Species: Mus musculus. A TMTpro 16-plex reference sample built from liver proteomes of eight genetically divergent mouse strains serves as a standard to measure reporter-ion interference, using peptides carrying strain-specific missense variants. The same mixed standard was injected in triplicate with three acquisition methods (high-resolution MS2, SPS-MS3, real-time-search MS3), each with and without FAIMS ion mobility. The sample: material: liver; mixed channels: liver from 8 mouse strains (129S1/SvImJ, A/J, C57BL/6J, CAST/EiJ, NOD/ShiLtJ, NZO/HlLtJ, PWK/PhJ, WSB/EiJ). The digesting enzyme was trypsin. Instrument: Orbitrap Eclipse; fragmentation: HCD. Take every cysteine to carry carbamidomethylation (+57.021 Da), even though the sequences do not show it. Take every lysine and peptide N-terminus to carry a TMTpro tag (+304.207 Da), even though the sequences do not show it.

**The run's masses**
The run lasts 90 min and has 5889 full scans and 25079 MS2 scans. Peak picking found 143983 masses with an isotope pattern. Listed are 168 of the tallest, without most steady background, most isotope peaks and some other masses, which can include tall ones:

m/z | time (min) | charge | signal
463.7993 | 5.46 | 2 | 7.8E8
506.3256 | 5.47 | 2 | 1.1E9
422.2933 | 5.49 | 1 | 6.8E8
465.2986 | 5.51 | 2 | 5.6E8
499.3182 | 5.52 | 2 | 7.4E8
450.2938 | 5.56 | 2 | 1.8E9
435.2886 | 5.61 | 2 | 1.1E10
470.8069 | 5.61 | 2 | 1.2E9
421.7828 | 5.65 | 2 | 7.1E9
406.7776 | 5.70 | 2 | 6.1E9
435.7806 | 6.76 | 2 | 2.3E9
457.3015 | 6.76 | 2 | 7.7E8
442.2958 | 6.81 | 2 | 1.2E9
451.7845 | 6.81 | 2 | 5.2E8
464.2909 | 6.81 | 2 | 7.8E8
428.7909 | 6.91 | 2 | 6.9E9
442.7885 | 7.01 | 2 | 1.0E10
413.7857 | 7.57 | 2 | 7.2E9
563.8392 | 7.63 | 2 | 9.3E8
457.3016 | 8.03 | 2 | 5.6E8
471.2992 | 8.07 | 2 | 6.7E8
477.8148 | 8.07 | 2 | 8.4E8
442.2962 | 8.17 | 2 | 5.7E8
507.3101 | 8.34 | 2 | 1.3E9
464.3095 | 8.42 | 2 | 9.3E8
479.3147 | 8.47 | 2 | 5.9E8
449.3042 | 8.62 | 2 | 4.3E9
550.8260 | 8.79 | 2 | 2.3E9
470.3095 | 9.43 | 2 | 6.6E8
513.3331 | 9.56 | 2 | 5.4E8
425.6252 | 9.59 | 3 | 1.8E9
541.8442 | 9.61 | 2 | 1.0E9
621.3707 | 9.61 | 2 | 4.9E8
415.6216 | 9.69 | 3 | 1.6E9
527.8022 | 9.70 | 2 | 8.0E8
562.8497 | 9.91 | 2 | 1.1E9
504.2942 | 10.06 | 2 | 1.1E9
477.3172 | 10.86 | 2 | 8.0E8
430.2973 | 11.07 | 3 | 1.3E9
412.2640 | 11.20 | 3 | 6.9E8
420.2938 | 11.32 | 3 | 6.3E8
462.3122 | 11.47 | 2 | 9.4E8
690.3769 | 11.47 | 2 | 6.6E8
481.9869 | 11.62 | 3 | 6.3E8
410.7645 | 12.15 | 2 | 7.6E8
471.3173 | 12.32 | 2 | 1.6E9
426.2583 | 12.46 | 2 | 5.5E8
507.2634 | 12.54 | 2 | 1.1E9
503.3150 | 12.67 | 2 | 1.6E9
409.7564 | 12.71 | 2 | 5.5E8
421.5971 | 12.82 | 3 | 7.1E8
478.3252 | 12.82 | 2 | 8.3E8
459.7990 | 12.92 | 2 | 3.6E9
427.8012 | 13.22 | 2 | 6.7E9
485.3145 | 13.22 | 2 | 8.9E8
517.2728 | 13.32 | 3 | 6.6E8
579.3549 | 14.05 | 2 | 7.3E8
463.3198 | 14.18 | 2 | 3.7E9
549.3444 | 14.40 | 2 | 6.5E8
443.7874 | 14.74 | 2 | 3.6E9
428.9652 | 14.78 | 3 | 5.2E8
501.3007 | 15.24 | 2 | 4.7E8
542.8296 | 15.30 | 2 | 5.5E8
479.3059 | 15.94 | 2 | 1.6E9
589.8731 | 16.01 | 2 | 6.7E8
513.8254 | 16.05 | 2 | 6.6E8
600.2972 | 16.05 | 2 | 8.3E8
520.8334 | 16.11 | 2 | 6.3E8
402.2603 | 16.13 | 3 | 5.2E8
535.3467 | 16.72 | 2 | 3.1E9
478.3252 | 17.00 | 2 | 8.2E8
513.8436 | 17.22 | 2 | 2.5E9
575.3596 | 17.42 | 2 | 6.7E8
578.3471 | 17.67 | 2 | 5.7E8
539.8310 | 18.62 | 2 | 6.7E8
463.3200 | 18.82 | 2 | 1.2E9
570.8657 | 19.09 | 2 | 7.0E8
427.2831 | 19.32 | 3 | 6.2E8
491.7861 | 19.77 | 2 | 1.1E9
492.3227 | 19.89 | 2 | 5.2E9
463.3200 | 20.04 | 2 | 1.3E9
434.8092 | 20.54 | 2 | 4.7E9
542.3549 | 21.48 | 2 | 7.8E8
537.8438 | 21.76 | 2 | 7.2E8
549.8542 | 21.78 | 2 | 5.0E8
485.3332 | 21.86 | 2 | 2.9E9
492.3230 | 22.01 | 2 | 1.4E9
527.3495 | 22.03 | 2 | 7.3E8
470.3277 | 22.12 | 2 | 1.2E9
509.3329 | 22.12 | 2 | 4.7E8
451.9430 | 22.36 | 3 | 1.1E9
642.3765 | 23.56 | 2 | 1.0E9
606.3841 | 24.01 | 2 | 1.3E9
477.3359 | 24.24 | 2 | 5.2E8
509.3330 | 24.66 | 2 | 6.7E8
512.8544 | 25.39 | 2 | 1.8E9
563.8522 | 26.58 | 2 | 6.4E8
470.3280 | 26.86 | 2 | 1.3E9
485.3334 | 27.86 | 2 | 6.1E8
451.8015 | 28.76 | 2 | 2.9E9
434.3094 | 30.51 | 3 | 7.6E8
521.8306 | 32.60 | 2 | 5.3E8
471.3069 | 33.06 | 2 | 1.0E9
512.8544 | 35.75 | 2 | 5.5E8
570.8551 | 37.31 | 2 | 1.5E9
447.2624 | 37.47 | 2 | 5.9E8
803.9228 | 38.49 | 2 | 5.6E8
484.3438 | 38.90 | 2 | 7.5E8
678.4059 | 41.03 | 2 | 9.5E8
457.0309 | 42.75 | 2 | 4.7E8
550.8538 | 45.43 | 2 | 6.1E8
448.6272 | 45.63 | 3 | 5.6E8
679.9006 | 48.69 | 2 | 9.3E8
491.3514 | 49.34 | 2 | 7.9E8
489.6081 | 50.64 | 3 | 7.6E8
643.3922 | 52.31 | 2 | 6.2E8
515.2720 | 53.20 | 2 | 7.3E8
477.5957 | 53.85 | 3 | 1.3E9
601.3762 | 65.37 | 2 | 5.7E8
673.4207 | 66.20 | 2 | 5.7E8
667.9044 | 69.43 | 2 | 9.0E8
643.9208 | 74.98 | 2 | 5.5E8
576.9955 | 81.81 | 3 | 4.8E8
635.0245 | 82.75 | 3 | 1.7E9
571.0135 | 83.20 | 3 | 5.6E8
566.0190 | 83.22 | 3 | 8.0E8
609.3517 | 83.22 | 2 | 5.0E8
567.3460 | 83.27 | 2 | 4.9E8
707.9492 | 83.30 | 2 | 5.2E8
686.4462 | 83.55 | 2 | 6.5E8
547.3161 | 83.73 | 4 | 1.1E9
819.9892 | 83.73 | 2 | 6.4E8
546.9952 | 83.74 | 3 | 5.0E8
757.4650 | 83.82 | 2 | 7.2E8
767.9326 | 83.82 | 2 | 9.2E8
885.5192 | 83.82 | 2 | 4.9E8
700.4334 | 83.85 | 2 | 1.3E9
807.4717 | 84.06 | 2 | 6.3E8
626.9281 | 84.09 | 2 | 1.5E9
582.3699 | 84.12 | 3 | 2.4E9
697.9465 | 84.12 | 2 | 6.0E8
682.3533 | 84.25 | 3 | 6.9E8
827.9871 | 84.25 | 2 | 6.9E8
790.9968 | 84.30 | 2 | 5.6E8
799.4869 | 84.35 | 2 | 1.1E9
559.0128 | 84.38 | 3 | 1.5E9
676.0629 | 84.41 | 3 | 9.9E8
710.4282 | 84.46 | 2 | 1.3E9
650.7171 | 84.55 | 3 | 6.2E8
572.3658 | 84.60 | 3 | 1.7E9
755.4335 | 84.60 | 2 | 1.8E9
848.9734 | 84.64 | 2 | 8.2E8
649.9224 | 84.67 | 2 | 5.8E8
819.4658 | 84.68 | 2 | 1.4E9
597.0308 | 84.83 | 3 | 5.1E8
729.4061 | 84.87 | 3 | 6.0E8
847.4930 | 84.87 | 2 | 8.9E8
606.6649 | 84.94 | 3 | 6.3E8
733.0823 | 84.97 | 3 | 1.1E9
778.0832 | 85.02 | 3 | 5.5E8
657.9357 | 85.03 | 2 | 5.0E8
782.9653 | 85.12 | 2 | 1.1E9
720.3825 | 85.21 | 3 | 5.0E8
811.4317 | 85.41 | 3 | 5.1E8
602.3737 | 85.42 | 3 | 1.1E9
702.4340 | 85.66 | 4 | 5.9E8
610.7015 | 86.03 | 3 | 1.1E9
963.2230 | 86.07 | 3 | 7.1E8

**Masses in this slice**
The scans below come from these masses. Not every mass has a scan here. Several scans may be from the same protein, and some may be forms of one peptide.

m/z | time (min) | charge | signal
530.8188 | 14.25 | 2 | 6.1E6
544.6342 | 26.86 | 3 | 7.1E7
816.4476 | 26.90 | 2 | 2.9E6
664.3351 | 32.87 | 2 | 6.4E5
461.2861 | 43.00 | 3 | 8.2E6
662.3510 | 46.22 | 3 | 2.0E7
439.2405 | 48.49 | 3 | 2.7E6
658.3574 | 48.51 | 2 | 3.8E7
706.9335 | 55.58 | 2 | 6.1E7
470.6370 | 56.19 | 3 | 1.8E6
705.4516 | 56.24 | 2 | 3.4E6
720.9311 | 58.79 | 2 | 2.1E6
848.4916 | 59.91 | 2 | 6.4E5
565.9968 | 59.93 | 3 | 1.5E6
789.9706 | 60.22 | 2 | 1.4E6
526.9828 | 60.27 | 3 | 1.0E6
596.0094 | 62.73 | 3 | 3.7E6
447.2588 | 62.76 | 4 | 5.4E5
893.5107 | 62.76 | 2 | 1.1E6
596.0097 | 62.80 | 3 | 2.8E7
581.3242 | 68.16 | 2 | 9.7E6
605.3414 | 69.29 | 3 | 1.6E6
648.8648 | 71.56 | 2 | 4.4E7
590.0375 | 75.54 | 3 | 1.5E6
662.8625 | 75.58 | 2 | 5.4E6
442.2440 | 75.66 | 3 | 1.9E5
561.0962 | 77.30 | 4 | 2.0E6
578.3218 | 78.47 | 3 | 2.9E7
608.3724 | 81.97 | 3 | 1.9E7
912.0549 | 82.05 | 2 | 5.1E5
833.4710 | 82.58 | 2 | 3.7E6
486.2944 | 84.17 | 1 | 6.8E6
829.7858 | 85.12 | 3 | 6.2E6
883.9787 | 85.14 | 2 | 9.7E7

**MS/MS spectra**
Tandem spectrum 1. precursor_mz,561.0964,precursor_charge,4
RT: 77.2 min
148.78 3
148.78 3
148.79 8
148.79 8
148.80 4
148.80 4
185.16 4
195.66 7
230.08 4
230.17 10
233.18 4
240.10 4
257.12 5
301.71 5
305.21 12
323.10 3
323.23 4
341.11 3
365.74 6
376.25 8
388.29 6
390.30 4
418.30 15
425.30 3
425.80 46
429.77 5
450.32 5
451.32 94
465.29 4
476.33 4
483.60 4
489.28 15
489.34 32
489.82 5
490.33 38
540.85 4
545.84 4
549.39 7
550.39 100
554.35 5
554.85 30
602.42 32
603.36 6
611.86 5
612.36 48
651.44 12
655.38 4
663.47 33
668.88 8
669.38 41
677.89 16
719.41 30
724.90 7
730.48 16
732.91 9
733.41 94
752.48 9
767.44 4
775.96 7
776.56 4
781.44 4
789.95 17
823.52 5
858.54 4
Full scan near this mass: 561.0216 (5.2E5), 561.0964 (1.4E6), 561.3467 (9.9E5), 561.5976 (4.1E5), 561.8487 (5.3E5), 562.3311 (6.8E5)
Assignment: IKEEDNQLIVK
Estimated probability: 0.99
Peak assignments:
- 230.08: internal DN
- 305.21: tag ion
- 390.30: a1
- 418.30: b1
- 425.80: b2^2
- 451.32: y1
- 490.33: b3^2
- 545.84: b4-H2O^2
- 550.39: y2
- 554.85: b4^2
- 603.36: b5-H2O^2
- 612.36: b5^2
- 663.47: y3
- 669.38: b6^2
- 724.90: b7-NH3^2
- 733.41: b7^2
- 776.56: y4
- 781.44: b8-NH3^2
- 789.95: b8^2

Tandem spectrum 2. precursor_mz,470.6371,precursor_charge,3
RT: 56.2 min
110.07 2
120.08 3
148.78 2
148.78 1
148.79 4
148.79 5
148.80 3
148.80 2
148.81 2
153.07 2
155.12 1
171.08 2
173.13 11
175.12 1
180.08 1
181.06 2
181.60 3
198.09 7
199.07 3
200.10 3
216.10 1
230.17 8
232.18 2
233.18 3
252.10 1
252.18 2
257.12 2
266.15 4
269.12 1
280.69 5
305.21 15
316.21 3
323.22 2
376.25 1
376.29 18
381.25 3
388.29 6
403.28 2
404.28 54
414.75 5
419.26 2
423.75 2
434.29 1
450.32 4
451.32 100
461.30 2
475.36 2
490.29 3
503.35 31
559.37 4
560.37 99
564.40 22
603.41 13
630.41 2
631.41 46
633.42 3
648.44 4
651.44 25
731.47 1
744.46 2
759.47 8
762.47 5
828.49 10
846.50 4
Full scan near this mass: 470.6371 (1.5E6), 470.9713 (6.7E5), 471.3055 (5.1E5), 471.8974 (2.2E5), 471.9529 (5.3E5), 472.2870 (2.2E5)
Assignment: VVGAQSLK
Estimated probability: 0.99
Peak assignments:
- 198.09: internal QS-H2O
- 200.10: internal AQ
- 216.10: internal QS
- 257.12: internal GAQ
- 305.21: tag ion
- 376.29: a1
- 381.25: y4-H2O^2
- 404.28: b1
- 434.29: y1-NH3
- 451.32: y1
- 475.36: a2
- 503.35: b2
- 560.37: b3
- 564.40: y2
- 603.41: a4
- 631.41: b4
- 633.42: y3-H2O
- 651.44: y3
- 731.47: a5
- 759.47: b5
- 762.47: y4-NH3
- 828.49: b6-H2O
- 846.50: b6

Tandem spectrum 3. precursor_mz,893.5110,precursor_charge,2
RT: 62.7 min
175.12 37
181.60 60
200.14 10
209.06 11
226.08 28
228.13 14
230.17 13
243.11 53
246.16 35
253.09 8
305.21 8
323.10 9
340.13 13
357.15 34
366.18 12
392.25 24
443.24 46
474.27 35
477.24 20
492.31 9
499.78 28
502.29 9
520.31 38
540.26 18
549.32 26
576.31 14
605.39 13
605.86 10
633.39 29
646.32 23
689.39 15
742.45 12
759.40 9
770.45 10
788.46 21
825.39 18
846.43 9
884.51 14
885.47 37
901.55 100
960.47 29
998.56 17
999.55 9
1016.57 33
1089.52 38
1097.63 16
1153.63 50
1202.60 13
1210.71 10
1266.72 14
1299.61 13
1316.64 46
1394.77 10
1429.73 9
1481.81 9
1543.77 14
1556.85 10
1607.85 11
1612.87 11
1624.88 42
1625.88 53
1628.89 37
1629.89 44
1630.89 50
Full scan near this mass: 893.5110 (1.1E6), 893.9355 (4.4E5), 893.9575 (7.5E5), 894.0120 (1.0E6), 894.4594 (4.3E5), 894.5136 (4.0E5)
Assignment: SQIHDIVLVGGSTR
Estimated probability: 0.99
Peak assignments:
- 175.12: y1
- 253.09: internal HD
- 305.21: tag ion
- 366.18: internal IHD
- 392.25: b1
- 477.24: y5
- 492.31: a2
- 499.78: y10-H2O^2
- 502.29: b2-H2O
- 520.31: b2
- 549.32: b7^2
- 576.31: y6
- 605.39: a3
- 605.86: b8^2
- 633.39: b3
- 689.39: y7
- 742.45: a4
- 770.45: b4
- 788.46: y8
- 884.51: precursor-H2O^2
- 885.47: b5
- 901.55: y9
- 998.56: b6
- 999.55: y10-NH3
- 1016.57: y10
- 1097.63: b7
- 1153.63: y11
- 1210.71: b8
- 1266.72: y12
- 1394.77: y13

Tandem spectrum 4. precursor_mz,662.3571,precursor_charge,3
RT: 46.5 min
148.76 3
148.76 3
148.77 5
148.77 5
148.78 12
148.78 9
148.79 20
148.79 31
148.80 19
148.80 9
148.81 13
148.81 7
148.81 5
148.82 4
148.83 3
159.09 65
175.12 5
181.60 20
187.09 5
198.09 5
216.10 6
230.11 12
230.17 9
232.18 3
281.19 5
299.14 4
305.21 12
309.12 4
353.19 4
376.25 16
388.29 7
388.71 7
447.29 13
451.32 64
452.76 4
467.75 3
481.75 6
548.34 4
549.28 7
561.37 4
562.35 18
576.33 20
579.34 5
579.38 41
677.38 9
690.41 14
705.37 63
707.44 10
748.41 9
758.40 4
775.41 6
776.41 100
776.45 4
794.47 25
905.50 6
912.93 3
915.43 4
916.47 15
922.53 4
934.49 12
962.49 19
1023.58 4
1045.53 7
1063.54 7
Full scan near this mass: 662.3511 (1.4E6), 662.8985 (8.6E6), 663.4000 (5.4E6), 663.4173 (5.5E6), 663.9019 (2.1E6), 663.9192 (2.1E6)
Assignment: AAEEAWTQSQQK
Estimated probability: 0.99
Peak assignments:
- 159.09: W immonium
- 198.09: internal QS-H2O
- 216.10: internal QS
- 230.11: internal TQ
- 305.21: tag ion
- 376.25: b1
- 447.29: b2
- 451.32: y1
- 452.76: y5-H2O^2
- 548.34: a3
- 561.37: y2-H2O
- 562.35: y2-NH3
- 576.33: b3
- 579.38: y2
- 677.38: a4
- 690.41: y3-NH3
- 705.37: b4
- 707.44: y3
- 748.41: a5
- 758.40: b5-H2O
- 776.41: b5
- 776.45: y4-H2O
- 794.47: y4
- 905.50: y5-NH3
- 922.53: y5
- 934.49: a6
- 962.49: b6
- 1023.58: y6
- 1045.53: b7-H2O
- 1063.54: b7

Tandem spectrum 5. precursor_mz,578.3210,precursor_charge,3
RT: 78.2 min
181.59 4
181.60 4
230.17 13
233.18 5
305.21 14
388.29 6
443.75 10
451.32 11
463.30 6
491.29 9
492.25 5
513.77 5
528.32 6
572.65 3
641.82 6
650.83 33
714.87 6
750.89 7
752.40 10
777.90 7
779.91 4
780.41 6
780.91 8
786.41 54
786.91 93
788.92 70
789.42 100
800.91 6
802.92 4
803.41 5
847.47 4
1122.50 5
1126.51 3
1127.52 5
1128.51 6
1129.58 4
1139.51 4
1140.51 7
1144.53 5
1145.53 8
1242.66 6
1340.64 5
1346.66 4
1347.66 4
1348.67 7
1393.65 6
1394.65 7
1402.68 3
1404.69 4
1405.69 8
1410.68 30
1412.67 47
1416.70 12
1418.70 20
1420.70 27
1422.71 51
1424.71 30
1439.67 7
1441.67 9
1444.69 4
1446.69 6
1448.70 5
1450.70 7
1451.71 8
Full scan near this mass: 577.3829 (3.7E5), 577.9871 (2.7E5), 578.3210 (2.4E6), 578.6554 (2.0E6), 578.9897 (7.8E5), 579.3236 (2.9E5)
Assignment: WLNENAVEK + a sodium ion in place of a proton (+21.982 Da) (site open)
Estimated probability: 0.25
Alternative assignments: WLNENYTGK (prob. 0.15); another sequence or form (prob. 0.60)
Peak assignments (top candidate):
- 305.21: tag ion
- 451.32: y1
- 463.30: a1
- 491.29: b1
- 572.65: precursor-NH3^3
- 847.47: y5-NH3
- 1129.58: y7
- 1242.66: y8

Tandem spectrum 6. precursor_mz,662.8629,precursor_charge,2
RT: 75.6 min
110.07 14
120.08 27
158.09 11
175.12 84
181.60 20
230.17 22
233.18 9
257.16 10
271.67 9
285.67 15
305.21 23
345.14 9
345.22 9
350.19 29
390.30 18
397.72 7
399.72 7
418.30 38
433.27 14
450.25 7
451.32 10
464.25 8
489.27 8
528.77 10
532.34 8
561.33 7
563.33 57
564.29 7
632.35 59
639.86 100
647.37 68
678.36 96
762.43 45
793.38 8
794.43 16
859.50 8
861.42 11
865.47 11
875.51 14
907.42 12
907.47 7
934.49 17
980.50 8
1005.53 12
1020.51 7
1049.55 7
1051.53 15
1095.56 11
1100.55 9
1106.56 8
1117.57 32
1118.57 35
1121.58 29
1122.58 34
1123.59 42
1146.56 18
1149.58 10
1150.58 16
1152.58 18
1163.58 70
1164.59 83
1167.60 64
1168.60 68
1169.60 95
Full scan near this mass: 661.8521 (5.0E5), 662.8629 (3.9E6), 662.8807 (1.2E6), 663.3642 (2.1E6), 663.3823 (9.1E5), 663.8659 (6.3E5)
Assignment: LNDFAS[Formyl]AVR
Estimated probability: 0.90
Peak assignments:
- 120.08: F immonium
- 158.09: y1-NH3
- 175.12: y1
- 257.16: y2-NH3
- 305.21: tag ion
- 345.22: y3
- 390.30: a1
- 418.30: b1
- 532.34: b2
- 647.37: b3
- 678.36: y6
- 793.38: y7
- 794.43: b4
- 865.47: b5
- 907.42: y8
- 980.50: b6
- 1051.53: b7

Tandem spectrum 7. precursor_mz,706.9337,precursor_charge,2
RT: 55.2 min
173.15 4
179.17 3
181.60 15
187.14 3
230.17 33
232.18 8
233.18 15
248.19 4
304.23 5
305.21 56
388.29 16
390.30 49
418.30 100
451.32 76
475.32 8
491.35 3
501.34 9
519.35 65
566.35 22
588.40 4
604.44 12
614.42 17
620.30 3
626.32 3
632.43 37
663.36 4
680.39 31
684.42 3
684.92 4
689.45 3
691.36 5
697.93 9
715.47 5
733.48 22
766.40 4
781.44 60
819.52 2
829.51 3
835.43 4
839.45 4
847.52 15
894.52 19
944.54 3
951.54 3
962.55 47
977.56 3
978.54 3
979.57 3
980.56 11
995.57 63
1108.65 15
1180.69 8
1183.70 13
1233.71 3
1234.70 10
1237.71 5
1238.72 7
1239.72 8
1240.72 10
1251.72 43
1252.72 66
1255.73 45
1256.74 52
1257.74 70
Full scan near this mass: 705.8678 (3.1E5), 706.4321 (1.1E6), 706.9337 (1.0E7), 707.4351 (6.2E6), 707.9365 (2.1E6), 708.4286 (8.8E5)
Assignment: ITITNDK
Estimated probability: 0.99
Peak assignments:
- 305.21: tag ion
- 390.30: a1
- 418.30: b1
- 451.32: y1
- 491.35: a2
- 501.34: b2-H2O
- 519.35: b2
- 566.35: y2
- 604.44: a3
- 614.42: b3-H2O
- 632.43: b3
- 663.36: y3-NH3
- 680.39: y3
- 697.93: precursor-H2O^2
- 715.47: b4-H2O
- 733.48: b4
- 781.44: y4
- 819.52: a5
- 829.51: b5-H2O
- 847.52: b5
- 894.52: y5
- 944.54: b6-H2O
- 962.55: b6
- 977.56: y6-H2O
- 978.54: y6-NH3
- 995.57: y6

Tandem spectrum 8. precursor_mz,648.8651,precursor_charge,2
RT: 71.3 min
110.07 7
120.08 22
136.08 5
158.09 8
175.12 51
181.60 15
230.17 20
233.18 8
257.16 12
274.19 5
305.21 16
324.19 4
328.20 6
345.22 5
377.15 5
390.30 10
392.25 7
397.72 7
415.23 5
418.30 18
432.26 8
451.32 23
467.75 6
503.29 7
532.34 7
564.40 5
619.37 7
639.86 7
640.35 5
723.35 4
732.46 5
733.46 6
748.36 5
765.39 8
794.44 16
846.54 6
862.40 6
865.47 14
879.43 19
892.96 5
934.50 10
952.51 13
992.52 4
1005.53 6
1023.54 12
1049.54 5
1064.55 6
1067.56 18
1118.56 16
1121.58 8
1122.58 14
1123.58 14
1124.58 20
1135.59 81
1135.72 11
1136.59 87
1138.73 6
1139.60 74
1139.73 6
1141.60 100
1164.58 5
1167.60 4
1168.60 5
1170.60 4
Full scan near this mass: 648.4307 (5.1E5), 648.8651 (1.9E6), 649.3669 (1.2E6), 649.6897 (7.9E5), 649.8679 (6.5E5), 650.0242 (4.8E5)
Relative to scan 6, the neutral mass is about 28.00 Da lighter. Recurring here: that scan's b1, b2, b4, b5, y1 and y3. Moved by the same mass: that scan's b6 to 952.51, b7 to 1023.54, y7 to 765.39, y8 to 879.43.
Assignment: LNDFASAVR
Estimated probability: 0.99
Peak assignments:
- 120.08: F immonium
- 158.09: y1-NH3
- 175.12: y1
- 257.16: y2-NH3
- 274.19: y2
- 305.21: tag ion
- 328.20: y3-NH3
- 345.22: y3
- 377.15: internal NDF
- 390.30: a1
- 415.23: y4-NH3
- 418.30: b1
- 432.26: y4
- 503.29: y5
- 532.34: b2
- 619.37: a3
- 639.86: precursor-H2O^2
- 640.35: precursor-NH3^2
- 748.36: y7-NH3
- 765.39: y7
- 794.44: b4
- 862.40: y8-NH3
- 865.47: b5
- 879.43: y8
- 934.50: b6-H2O
- 952.51: b6
- 1005.53: b7-H2O
- 1023.54: b7

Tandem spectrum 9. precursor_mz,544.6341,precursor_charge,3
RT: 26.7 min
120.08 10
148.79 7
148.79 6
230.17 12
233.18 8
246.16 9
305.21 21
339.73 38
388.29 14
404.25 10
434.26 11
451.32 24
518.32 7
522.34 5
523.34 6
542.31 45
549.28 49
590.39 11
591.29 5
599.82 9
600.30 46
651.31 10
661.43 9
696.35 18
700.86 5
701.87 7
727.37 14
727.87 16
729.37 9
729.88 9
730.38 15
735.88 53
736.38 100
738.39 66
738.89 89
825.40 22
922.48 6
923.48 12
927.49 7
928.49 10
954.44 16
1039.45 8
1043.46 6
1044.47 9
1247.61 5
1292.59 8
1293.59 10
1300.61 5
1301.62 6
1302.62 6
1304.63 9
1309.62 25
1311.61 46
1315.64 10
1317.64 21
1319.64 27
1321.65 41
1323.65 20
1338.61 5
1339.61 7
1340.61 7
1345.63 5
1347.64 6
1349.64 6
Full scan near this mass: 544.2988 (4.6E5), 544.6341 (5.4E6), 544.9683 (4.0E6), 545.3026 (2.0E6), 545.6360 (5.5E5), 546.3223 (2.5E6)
Assignment: EDFEEARK
Estimated probability: 0.99
Peak assignments:
- 120.08: F immonium
- 305.21: tag ion
- 339.73: y3^2
- 404.25: y4^2
- 434.26: b1
- 451.32: y1
- 542.31: y6^2
- 549.28: b2
- 590.39: y2-NH3
- 591.29: b7^2
- 599.82: y7^2
- 661.43: y3-NH3
- 696.35: b3
- 825.40: b4
- 954.44: b5

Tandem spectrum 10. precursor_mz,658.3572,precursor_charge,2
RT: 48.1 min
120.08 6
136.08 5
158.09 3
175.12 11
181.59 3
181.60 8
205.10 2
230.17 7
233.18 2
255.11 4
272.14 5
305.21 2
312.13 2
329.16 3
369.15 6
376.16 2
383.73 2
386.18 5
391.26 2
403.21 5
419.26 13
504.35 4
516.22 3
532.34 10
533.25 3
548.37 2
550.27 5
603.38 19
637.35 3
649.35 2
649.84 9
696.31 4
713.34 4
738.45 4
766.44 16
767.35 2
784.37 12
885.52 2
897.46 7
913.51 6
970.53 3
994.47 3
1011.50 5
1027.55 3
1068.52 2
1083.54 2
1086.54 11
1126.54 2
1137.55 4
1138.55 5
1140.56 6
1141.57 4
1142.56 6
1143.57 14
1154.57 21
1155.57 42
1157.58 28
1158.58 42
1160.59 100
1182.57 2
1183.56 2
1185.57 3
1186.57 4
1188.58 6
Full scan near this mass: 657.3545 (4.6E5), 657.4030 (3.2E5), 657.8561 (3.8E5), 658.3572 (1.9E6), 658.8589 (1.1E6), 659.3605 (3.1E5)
Assignment: NIAYFGGNR
Estimated probability: 0.99
Peak assignments:
- 120.08: F immonium
- 136.08: Y immonium
- 158.09: y1-NH3
- 175.12: y1
- 272.14: y2-NH3
- 305.21: tag ion
- 329.16: y3-NH3
- 376.16: internal FGGN
- 386.18: y4-NH3
- 391.26: a1
- 403.21: y4
- 419.26: b1
- 504.35: a2
- 532.34: b2
- 533.25: y5-NH3
- 550.27: y5
- 603.38: b3
- 649.35: precursor-H2O^2
- 649.84: precursor-NH3^2
- 696.31: y6-NH3
- 713.34: y6
- 738.45: a4
- 766.44: b4
- 767.35: y7-NH3
- 784.37: y7
- 885.52: a5
- 897.46: y8
- 913.51: b5
- 970.53: b6
- 1027.55: b7

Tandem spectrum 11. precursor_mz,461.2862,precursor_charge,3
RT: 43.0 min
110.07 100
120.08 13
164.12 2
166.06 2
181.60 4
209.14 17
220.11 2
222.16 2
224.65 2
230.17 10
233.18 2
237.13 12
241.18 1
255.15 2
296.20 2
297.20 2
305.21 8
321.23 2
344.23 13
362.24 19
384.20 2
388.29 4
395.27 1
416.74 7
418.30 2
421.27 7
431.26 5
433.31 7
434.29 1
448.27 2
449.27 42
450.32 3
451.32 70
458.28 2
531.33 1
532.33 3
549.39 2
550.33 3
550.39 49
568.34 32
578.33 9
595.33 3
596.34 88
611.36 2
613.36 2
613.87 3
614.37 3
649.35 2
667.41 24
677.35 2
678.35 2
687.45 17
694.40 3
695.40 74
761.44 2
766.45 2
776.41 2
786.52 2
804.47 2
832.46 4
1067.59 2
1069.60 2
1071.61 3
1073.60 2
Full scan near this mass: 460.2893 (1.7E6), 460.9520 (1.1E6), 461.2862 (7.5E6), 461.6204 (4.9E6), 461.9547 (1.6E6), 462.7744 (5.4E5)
Assignment: GSFVHVK
Estimated probability: 0.99
Peak assignments:
- 110.07: H immonium
- 120.08: F immonium
- 209.14: internal VH-CO
- 237.13: internal VH
- 305.21: tag ion
- 344.23: y3^2
- 362.24: b1
- 384.20: internal FVH
- 416.74: b5^2
- 421.27: a2
- 431.26: b2-H2O
- 433.31: y1-H2O
- 434.29: y1-NH3
- 449.27: b2
- 451.32: y1
- 550.39: y2
- 568.34: a3
- 578.33: b3-H2O
- 596.34: b3
- 667.41: a4
- 687.45: y3
- 695.40: b4
- 786.52: y4
- 804.47: a5
- 832.46: b5

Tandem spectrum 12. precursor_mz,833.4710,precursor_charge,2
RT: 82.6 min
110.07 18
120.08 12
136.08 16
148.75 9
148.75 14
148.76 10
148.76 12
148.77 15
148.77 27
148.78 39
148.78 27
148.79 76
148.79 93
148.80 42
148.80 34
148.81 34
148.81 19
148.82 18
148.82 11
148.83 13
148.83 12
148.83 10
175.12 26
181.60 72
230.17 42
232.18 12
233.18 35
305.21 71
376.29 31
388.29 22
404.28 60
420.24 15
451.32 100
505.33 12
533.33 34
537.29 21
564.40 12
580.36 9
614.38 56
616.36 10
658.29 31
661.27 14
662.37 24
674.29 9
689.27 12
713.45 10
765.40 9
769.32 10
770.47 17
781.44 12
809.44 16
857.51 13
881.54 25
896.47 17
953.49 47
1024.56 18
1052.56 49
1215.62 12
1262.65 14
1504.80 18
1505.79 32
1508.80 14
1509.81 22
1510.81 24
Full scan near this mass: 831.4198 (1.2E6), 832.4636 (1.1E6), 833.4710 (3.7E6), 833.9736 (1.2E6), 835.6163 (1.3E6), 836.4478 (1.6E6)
Assignment: VET[Formyl]FSGVYK
Estimated probability: 0.90
Peak assignments:
- 120.08: F immonium
- 136.08: Y immonium
- 305.21: tag ion
- 376.29: a1
- 404.28: b1
- 451.32: y1
- 505.33: a2
- 533.33: b2
- 614.38: y2
- 662.37: b3
- 713.45: y3
- 770.47: y4
- 781.44: a4
- 809.44: b4
- 857.51: y5
- 896.47: b5
- 953.49: b6
- 1024.56: a7
- 1052.56: b7
- 1215.62: b8
- 1262.65: y8

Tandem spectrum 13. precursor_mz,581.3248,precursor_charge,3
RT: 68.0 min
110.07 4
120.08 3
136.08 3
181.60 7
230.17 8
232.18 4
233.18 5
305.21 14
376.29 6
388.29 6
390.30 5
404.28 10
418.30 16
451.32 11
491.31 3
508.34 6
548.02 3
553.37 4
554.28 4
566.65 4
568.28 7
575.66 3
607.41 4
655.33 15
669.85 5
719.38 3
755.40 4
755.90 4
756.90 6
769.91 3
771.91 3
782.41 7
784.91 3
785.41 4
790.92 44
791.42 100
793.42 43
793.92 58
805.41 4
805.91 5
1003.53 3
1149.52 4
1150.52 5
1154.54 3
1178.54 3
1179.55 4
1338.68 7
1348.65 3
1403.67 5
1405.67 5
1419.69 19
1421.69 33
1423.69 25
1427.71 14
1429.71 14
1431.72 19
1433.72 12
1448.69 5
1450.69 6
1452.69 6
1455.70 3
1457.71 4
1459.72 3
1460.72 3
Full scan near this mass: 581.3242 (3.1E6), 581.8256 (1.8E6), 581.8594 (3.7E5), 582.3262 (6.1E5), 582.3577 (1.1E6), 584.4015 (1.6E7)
Assignment: VSFTGSTEVGK with a sodium ion in place of a proton (+21.982 Da); the site is not settled
Estimated probability: 0.40
Alternative assignments: another sequence or form (prob. 0.60)
Peak assignments:
- 120.08: F immonium
- 305.21: tag ion
- 376.29: a1
- 404.28: b1
- 451.32: y1
- 491.31: b2
- 508.34: y2
- 607.41: y3
- 669.85: y10^2
- 1003.53: y7
- 1338.68: y10

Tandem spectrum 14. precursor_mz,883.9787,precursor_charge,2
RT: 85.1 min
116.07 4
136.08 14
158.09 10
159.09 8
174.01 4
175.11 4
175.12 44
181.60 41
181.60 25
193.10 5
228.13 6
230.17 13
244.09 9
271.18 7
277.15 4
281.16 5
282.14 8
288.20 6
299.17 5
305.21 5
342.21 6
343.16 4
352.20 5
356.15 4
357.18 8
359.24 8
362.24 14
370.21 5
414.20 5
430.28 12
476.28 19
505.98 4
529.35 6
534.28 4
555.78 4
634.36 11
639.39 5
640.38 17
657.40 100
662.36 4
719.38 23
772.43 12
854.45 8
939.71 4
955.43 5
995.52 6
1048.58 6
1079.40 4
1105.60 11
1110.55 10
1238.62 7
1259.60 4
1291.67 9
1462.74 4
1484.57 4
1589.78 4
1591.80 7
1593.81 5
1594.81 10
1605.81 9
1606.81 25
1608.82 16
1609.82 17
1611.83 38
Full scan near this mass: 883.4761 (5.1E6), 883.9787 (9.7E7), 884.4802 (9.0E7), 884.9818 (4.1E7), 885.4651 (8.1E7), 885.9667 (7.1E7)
Assignment: GNWGYLDQVAALR
Estimated probability: 0.99
Peak assignments:
- 136.08: Y immonium
- 158.09: y1-NH3
- 159.09: W immonium
- 175.12: y1
- 228.13: internal QV
- 244.09: internal DQ
- 271.18: y2-NH3
- 277.15: internal YL
- 288.20: y2
- 299.17: internal QVA
- 305.21: tag ion
- 342.21: y3-NH3
- 343.16: internal DQV
- 357.18: internal LDQ
- 359.24: y3
- 362.24: b1
- 370.21: internal QVAA
- 414.20: internal DQVA
- 430.28: y4
- 476.28: b2
- 529.35: y5
- 634.36: a3
- 640.38: y6-NH3
- 657.40: y6
- 662.36: b3
- 719.38: b4
- 772.43: y7
- 995.52: b6
- 1048.58: y9
- 1105.60: y10
- 1110.55: b7
- 1238.62: b8
- 1291.67: y11

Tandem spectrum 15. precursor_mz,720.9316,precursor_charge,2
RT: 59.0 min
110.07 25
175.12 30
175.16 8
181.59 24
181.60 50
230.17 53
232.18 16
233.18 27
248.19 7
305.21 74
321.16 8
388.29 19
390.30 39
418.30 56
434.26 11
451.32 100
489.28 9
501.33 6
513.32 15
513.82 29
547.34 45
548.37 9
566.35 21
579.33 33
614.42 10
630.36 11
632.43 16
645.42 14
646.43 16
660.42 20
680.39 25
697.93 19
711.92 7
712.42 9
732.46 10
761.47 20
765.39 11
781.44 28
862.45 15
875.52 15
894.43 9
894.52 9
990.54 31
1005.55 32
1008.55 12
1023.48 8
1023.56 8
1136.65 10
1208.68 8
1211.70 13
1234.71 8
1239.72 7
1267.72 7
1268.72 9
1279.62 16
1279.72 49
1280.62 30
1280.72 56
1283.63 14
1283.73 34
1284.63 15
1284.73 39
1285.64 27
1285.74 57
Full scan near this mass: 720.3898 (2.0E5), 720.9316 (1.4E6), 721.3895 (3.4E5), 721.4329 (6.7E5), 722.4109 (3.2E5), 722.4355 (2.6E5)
Against scan 7, the neutral mass is about 28.00 Da heavier. Recurring here: that scan's b1, y1, y2, y3, y4 and y5. Moved by the same mass: that scan's b2 to 547.34, b3 to 660.42, b4 to 761.47, b5 to 875.52, b6 to 990.54.
Assignment: IT[Formyl]ITNDK
Estimated probability: 0.90
Peak assignments:
- 305.21: tag ion
- 390.30: a1
- 418.30: b1
- 451.32: y1
- 547.34: b2
- 566.35: y2
- 632.43: a3
- 660.42: b3
- 680.39: y3
- 711.92: precursor-H2O^2
- 712.42: precursor-NH3^2
- 761.47: b4
- 781.44: y4
- 875.52: b5
- 894.52: y5
- 990.54: b6
- 1005.55: y6-H2O
- 1023.56: y6

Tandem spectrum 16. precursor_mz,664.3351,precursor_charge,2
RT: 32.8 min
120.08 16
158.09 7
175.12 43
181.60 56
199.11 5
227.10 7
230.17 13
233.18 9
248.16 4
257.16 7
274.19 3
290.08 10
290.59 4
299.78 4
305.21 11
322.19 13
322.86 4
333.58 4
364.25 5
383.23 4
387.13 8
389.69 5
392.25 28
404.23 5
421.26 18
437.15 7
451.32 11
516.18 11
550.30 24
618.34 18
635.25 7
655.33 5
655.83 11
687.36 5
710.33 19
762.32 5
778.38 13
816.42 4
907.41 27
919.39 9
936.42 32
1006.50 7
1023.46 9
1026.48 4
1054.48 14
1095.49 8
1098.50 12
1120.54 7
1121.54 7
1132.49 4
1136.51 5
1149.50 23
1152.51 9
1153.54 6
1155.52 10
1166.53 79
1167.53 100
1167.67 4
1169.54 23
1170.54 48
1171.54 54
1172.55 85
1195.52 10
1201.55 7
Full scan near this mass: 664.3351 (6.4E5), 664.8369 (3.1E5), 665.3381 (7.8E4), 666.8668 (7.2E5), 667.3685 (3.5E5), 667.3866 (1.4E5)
Assignment: SPECEFVR
Estimated probability: 0.99
Peak assignments:
- 120.08: F immonium
- 158.09: y1-NH3
- 175.12: y1
- 257.16: y2-NH3
- 274.19: y2
- 305.21: tag ion
- 364.25: a1
- 387.13: internal PEC
- 392.25: b1
- 404.23: y3-NH3
- 421.26: y3
- 437.15: internal CEF
- 516.18: internal PECE
- 550.30: y4
- 618.34: b3
- 655.33: precursor-H2O^2
- 710.33: y5
- 762.32: internal PECEFV
- 907.41: b5
- 919.39: y7-NH3
- 936.42: y7
- 1026.48: a6
- 1054.48: b6

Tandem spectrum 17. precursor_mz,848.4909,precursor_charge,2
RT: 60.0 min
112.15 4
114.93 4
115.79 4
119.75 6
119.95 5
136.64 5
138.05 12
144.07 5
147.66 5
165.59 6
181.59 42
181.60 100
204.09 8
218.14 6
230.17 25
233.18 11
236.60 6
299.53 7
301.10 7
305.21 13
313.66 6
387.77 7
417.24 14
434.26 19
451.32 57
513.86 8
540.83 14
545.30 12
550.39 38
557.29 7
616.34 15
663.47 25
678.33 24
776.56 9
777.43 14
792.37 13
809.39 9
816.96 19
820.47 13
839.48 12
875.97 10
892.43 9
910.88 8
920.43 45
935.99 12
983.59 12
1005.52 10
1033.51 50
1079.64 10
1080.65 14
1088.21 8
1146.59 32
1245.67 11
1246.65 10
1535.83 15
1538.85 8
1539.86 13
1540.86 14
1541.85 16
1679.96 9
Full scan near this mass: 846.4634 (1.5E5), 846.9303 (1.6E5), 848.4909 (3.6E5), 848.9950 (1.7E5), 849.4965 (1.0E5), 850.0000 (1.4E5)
Relative to scan 1, the neutral mass is about 545.39 Da lighter. Shared peaks include that scan's y1, y2, y3 and y4.
Assignment: EEDNQLIVK
Estimated probability: 0.99
Peak assignments:
- 305.21: tag ion
- 434.26: b1
- 451.32: y1
- 550.39: y2
- 663.47: y3
- 678.33: b3
- 776.56: y4
- 792.37: b4
- 892.43: a5
- 920.43: b5
- 1005.52: a6
- 1033.51: b6
- 1146.59: b7
- 1245.67: b8
- 1246.65: b8 M+1

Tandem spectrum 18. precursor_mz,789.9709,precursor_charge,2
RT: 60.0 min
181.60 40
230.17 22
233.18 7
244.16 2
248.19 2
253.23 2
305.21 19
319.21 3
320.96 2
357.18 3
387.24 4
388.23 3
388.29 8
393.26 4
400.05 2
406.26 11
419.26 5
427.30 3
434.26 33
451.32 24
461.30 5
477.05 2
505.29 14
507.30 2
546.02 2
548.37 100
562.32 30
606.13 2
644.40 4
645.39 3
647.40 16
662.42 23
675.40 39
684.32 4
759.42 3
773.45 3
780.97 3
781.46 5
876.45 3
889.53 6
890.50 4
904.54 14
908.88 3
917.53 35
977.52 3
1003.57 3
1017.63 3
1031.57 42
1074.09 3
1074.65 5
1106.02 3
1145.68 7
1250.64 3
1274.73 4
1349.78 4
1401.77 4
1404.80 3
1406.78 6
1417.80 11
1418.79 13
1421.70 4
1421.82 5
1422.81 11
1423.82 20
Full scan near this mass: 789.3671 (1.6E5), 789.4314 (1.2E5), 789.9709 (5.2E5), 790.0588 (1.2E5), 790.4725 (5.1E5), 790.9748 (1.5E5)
Assignment: EAGILENPK
Estimated probability: 0.99
Peak assignments:
- 305.21: tag ion
- 357.18: internal LEN
- 406.26: a1
- 434.26: b1
- 451.32: y1
- 505.29: b2
- 548.37: y2
- 562.32: b3
- 644.40: y3-H2O
- 645.39: y3-NH3
- 647.40: a4
- 662.42: y3
- 675.40: b4
- 773.45: y4-H2O
- 780.97: precursor-H2O^2
- 781.46: precursor-NH3^2
- 889.53: a6
- 904.54: y5
- 917.53: b6
- 1003.57: a7
- 1017.63: y6
- 1031.57: b7
- 1074.65: y7
- 1145.68: y8

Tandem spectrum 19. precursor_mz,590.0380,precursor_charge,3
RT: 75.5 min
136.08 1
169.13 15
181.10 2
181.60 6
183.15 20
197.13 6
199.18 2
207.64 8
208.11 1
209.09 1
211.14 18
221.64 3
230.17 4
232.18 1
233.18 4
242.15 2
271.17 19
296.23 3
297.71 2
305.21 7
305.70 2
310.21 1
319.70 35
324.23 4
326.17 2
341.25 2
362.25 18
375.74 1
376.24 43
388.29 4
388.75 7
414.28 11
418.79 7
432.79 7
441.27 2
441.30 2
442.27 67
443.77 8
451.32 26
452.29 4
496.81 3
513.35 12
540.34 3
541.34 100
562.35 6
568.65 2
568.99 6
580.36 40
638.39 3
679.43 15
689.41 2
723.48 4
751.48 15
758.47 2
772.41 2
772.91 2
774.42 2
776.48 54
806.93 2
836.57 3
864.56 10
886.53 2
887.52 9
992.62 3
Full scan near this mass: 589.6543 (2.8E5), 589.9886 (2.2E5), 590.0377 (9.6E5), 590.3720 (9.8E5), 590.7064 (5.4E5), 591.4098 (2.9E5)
Assignment: HVPLIQPVEK
Estimated probability: 0.99
Peak assignments:
- 169.13: internal VP-CO
- 183.15: internal PL-CO
- 197.13: internal VP
- 211.14: internal PL
- 221.64: b1^2
- 242.15: internal IQ
- 271.17: b2^2
- 305.21: tag ion
- 310.21: internal VPL
- 319.70: b3^2
- 324.23: internal PLI
- 326.17: internal PVE
- 376.24: b4^2
- 388.75: y4^2
- 414.28: a1
- 432.79: b5^2
- 442.27: b1
- 443.77: y5-H2O^2
- 451.32: y1
- 452.29: internal PLIQ
- 496.81: b6^2
- 513.35: a2
- 541.34: b2
- 562.35: y2-H2O
- 580.36: y2
- 638.39: b3
- 679.43: y3
- 723.48: a4
- 751.48: b4
- 758.47: y4-H2O
- 776.48: y4
- 836.57: a5
- 864.56: b5
- 886.53: y5-H2O
- 887.52: y5-NH3
- 992.62: b6

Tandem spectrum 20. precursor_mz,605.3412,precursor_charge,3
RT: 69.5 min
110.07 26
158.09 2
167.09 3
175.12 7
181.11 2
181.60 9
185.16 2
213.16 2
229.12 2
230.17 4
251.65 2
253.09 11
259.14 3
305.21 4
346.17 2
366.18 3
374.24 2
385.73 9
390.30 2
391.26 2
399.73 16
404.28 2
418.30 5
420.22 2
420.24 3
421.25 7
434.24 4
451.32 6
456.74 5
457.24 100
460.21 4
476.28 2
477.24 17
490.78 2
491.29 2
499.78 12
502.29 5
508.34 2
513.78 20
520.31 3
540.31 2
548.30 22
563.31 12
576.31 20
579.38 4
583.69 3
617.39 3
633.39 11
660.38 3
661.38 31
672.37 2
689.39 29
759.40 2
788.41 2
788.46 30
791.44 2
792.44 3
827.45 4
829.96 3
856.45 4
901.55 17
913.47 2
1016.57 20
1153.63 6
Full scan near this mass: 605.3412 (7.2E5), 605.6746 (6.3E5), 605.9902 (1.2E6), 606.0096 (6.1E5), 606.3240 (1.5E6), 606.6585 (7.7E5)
Compared with scan 3, this peptide measures about 27.99 Da heavier. The peaks in common include that scan's y1, y5, y6, y7, y8, y9, y10 and y11. Shifted by that mass, divided by the ion's charge: that scan's b1 to 420.24, b2 to 548.30, b3 to 661.38, b5 to 913.47, b7^2 to 563.31.
Assignment: S[Formyl]QIHDIVLVGGSTR
Estimated probability: 0.85
Alternative assignments: another sequence or form (prob. 0.15)
Peak assignments:
- 110.07: H immonium
- 158.09: y1-NH3
- 175.12: y1
- 185.16: internal IV-CO
- 213.16: internal IV
- 229.12: internal DI
- 253.09: internal HD
- 259.14: y2-NH3
- 305.21: tag ion
- 346.17: y3-NH3
- 366.18: internal IHD
- 385.73: y8-H2O^2
- 399.73: b4^2
- 420.22: y4
- 420.24: b1
- 457.24: b5^2
- 460.21: y5-NH3
- 477.24: y5
- 499.78: y10-H2O^2
- 513.78: b6^2
- 520.31: a2
- 548.30: b2
- 563.31: b7^2
- 576.31: y6
- 633.39: a3
- 660.38: b9-H2O^2
- 661.38: b3
- 672.37: y7-NH3
- 689.39: y7
- 788.46: y8
- 901.55: y9
- 913.47: b5
- 1016.57: y10
- 1153.63: y11

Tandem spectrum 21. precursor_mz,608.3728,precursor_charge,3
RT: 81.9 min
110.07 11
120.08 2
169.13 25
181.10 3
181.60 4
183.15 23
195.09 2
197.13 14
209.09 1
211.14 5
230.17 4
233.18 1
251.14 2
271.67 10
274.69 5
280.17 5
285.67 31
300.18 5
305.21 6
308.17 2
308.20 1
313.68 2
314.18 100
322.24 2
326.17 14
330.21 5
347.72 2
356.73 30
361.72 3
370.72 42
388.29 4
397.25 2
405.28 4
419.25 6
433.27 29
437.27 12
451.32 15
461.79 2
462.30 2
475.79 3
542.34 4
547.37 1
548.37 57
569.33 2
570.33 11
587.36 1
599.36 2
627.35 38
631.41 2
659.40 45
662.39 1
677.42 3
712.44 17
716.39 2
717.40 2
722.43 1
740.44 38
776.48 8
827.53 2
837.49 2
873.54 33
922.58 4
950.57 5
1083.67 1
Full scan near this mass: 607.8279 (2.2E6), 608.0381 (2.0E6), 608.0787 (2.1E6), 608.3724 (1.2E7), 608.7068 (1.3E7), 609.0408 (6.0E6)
Assignment: QHGIPIPVT[Formyl]PK
Estimated probability: 0.90
Peak assignments:
- 110.07: H immonium
- 169.13: internal PV-CO
- 183.15: internal IP-CO
- 195.09: internal HG
- 197.13: internal PV
- 211.14: internal IP
- 274.69: y2^2
- 285.67: b2^2
- 305.21: tag ion
- 308.17: internal HGI
- 308.20: internal PIP
- 314.18: b3^2
- 326.17: internal PVT[Formyl]
- 330.21: y3-H2O^2
- 361.72: b4-H2O^2
- 370.72: b4^2
- 405.28: a1
- 419.25: b5^2
- 433.27: b1
- 437.27: y5^2
- 451.32: y1
- 475.79: b6^2
- 542.34: y7^2
- 548.37: y2
- 570.33: b2
- 599.36: a3
- 627.35: b3
- 659.40: y3-H2O
- 677.42: y3
- 712.44: a4
- 722.43: b4-H2O
- 740.44: b4
- 776.48: y4
- 837.49: b5
- 873.54: y5
- 922.58: a6
- 950.57: b6
- 1083.67: y7

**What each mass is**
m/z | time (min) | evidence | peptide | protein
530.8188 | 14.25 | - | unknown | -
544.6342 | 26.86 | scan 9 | EDFEEARK | Ass1
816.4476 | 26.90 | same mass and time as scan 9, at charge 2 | EDFEEARK | Ass1
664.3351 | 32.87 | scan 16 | SPECEFVR | Ass1
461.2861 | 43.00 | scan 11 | GSFVHVK | Ces2a
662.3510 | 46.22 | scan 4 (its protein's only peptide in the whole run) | AAEEAWTQSQQK | Dnajc1 (rests on one peptide)
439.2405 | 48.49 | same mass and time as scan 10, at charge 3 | NIAYFGGNR | Ces2a
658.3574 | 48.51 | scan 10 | NIAYFGGNR | Ces2a
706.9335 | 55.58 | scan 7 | ITITNDK | Hspa8 (or a close relative)
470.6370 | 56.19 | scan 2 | VVGAQSLK | Pgd
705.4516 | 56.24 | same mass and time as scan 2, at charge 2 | VVGAQSLK | Pgd
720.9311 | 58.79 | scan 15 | IT[Formyl]ITNDK | Hspa8 (or a close relative)
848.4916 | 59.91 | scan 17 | EEDNQLIVK | Cd82
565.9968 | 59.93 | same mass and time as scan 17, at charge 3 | EEDNQLIVK | Cd82
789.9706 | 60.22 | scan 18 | EAGILENPK | Ass1
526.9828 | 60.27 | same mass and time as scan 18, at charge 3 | EAGILENPK | Ass1
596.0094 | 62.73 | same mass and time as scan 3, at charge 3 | SQIHDIVLVGGSTR | Hspa8
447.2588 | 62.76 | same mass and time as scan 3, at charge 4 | SQIHDIVLVGGSTR | Hspa8
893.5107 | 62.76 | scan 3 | SQIHDIVLVGGSTR | Hspa8
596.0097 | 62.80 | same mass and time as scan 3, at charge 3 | SQIHDIVLVGGSTR | Hspa8
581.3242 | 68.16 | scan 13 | VSFTGSTEVGK + a sodium ion in place of a proton (+21.982 Da) (site open) (only a guess) | Aldh1a7, if the peptide is right
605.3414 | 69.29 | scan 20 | S[Formyl]QIHDIVLVGGSTR | Hspa8
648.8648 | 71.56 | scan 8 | LNDFASAVR | Cox5a
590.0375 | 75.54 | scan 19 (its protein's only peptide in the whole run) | HVPLIQPVEK | Fetub (rests on one peptide)
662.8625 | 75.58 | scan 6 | LNDFAS[Formyl]AVR | Cox5a
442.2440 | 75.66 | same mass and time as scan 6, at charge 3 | LNDFAS[Formyl]AVR | Cox5a
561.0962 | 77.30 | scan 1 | IKEEDNQLIVK | Cd82
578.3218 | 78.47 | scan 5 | WLNENAVEK with a sodium ion in place of a proton (+21.982 Da) (unlocalised) (only a guess) | Ahcy, if the peptide is right
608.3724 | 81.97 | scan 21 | QHGIPIPVT[Formyl]PK | Ass1
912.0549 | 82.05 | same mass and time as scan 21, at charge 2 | QHGIPIPVT[Formyl]PK | Ass1
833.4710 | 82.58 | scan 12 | VET[Formyl]FSGVYK | Rps7
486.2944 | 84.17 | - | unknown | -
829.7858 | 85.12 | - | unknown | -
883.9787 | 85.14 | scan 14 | GNWGYLDQVAALR | Ces2a (or a close relative)

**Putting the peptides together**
- Scans 1 and 17: 2 peptides of CD82 antigen (Cd82, P40237). These scans cover residues 179-189 of its 266 residues.
- Scans 3, 7, 15 and 20: 2 peptides of Heat shock cognate 71 kDa protein (Hspa8, P63017). These scans cover residues 329-342 and 501-507 of its 646 residues. 1 of the peptides could also come from a close relative.
- Scans 9, 16, 18 and 21: 4 peptides of Argininosuccinate synthase (Ass1, P16460). These scans cover residues 42-49, 166-176, 191-199 and 328-335 of its 412 residues.
- Scans 10, 11 and 14: 3 peptides of Pyrethroid hydrolase Ces2a (Ces2a, Q8QZR3). These scans cover residues 43-49, 193-205 and 210-218 of its 558 residues. 1 of the peptides could also come from a close relative.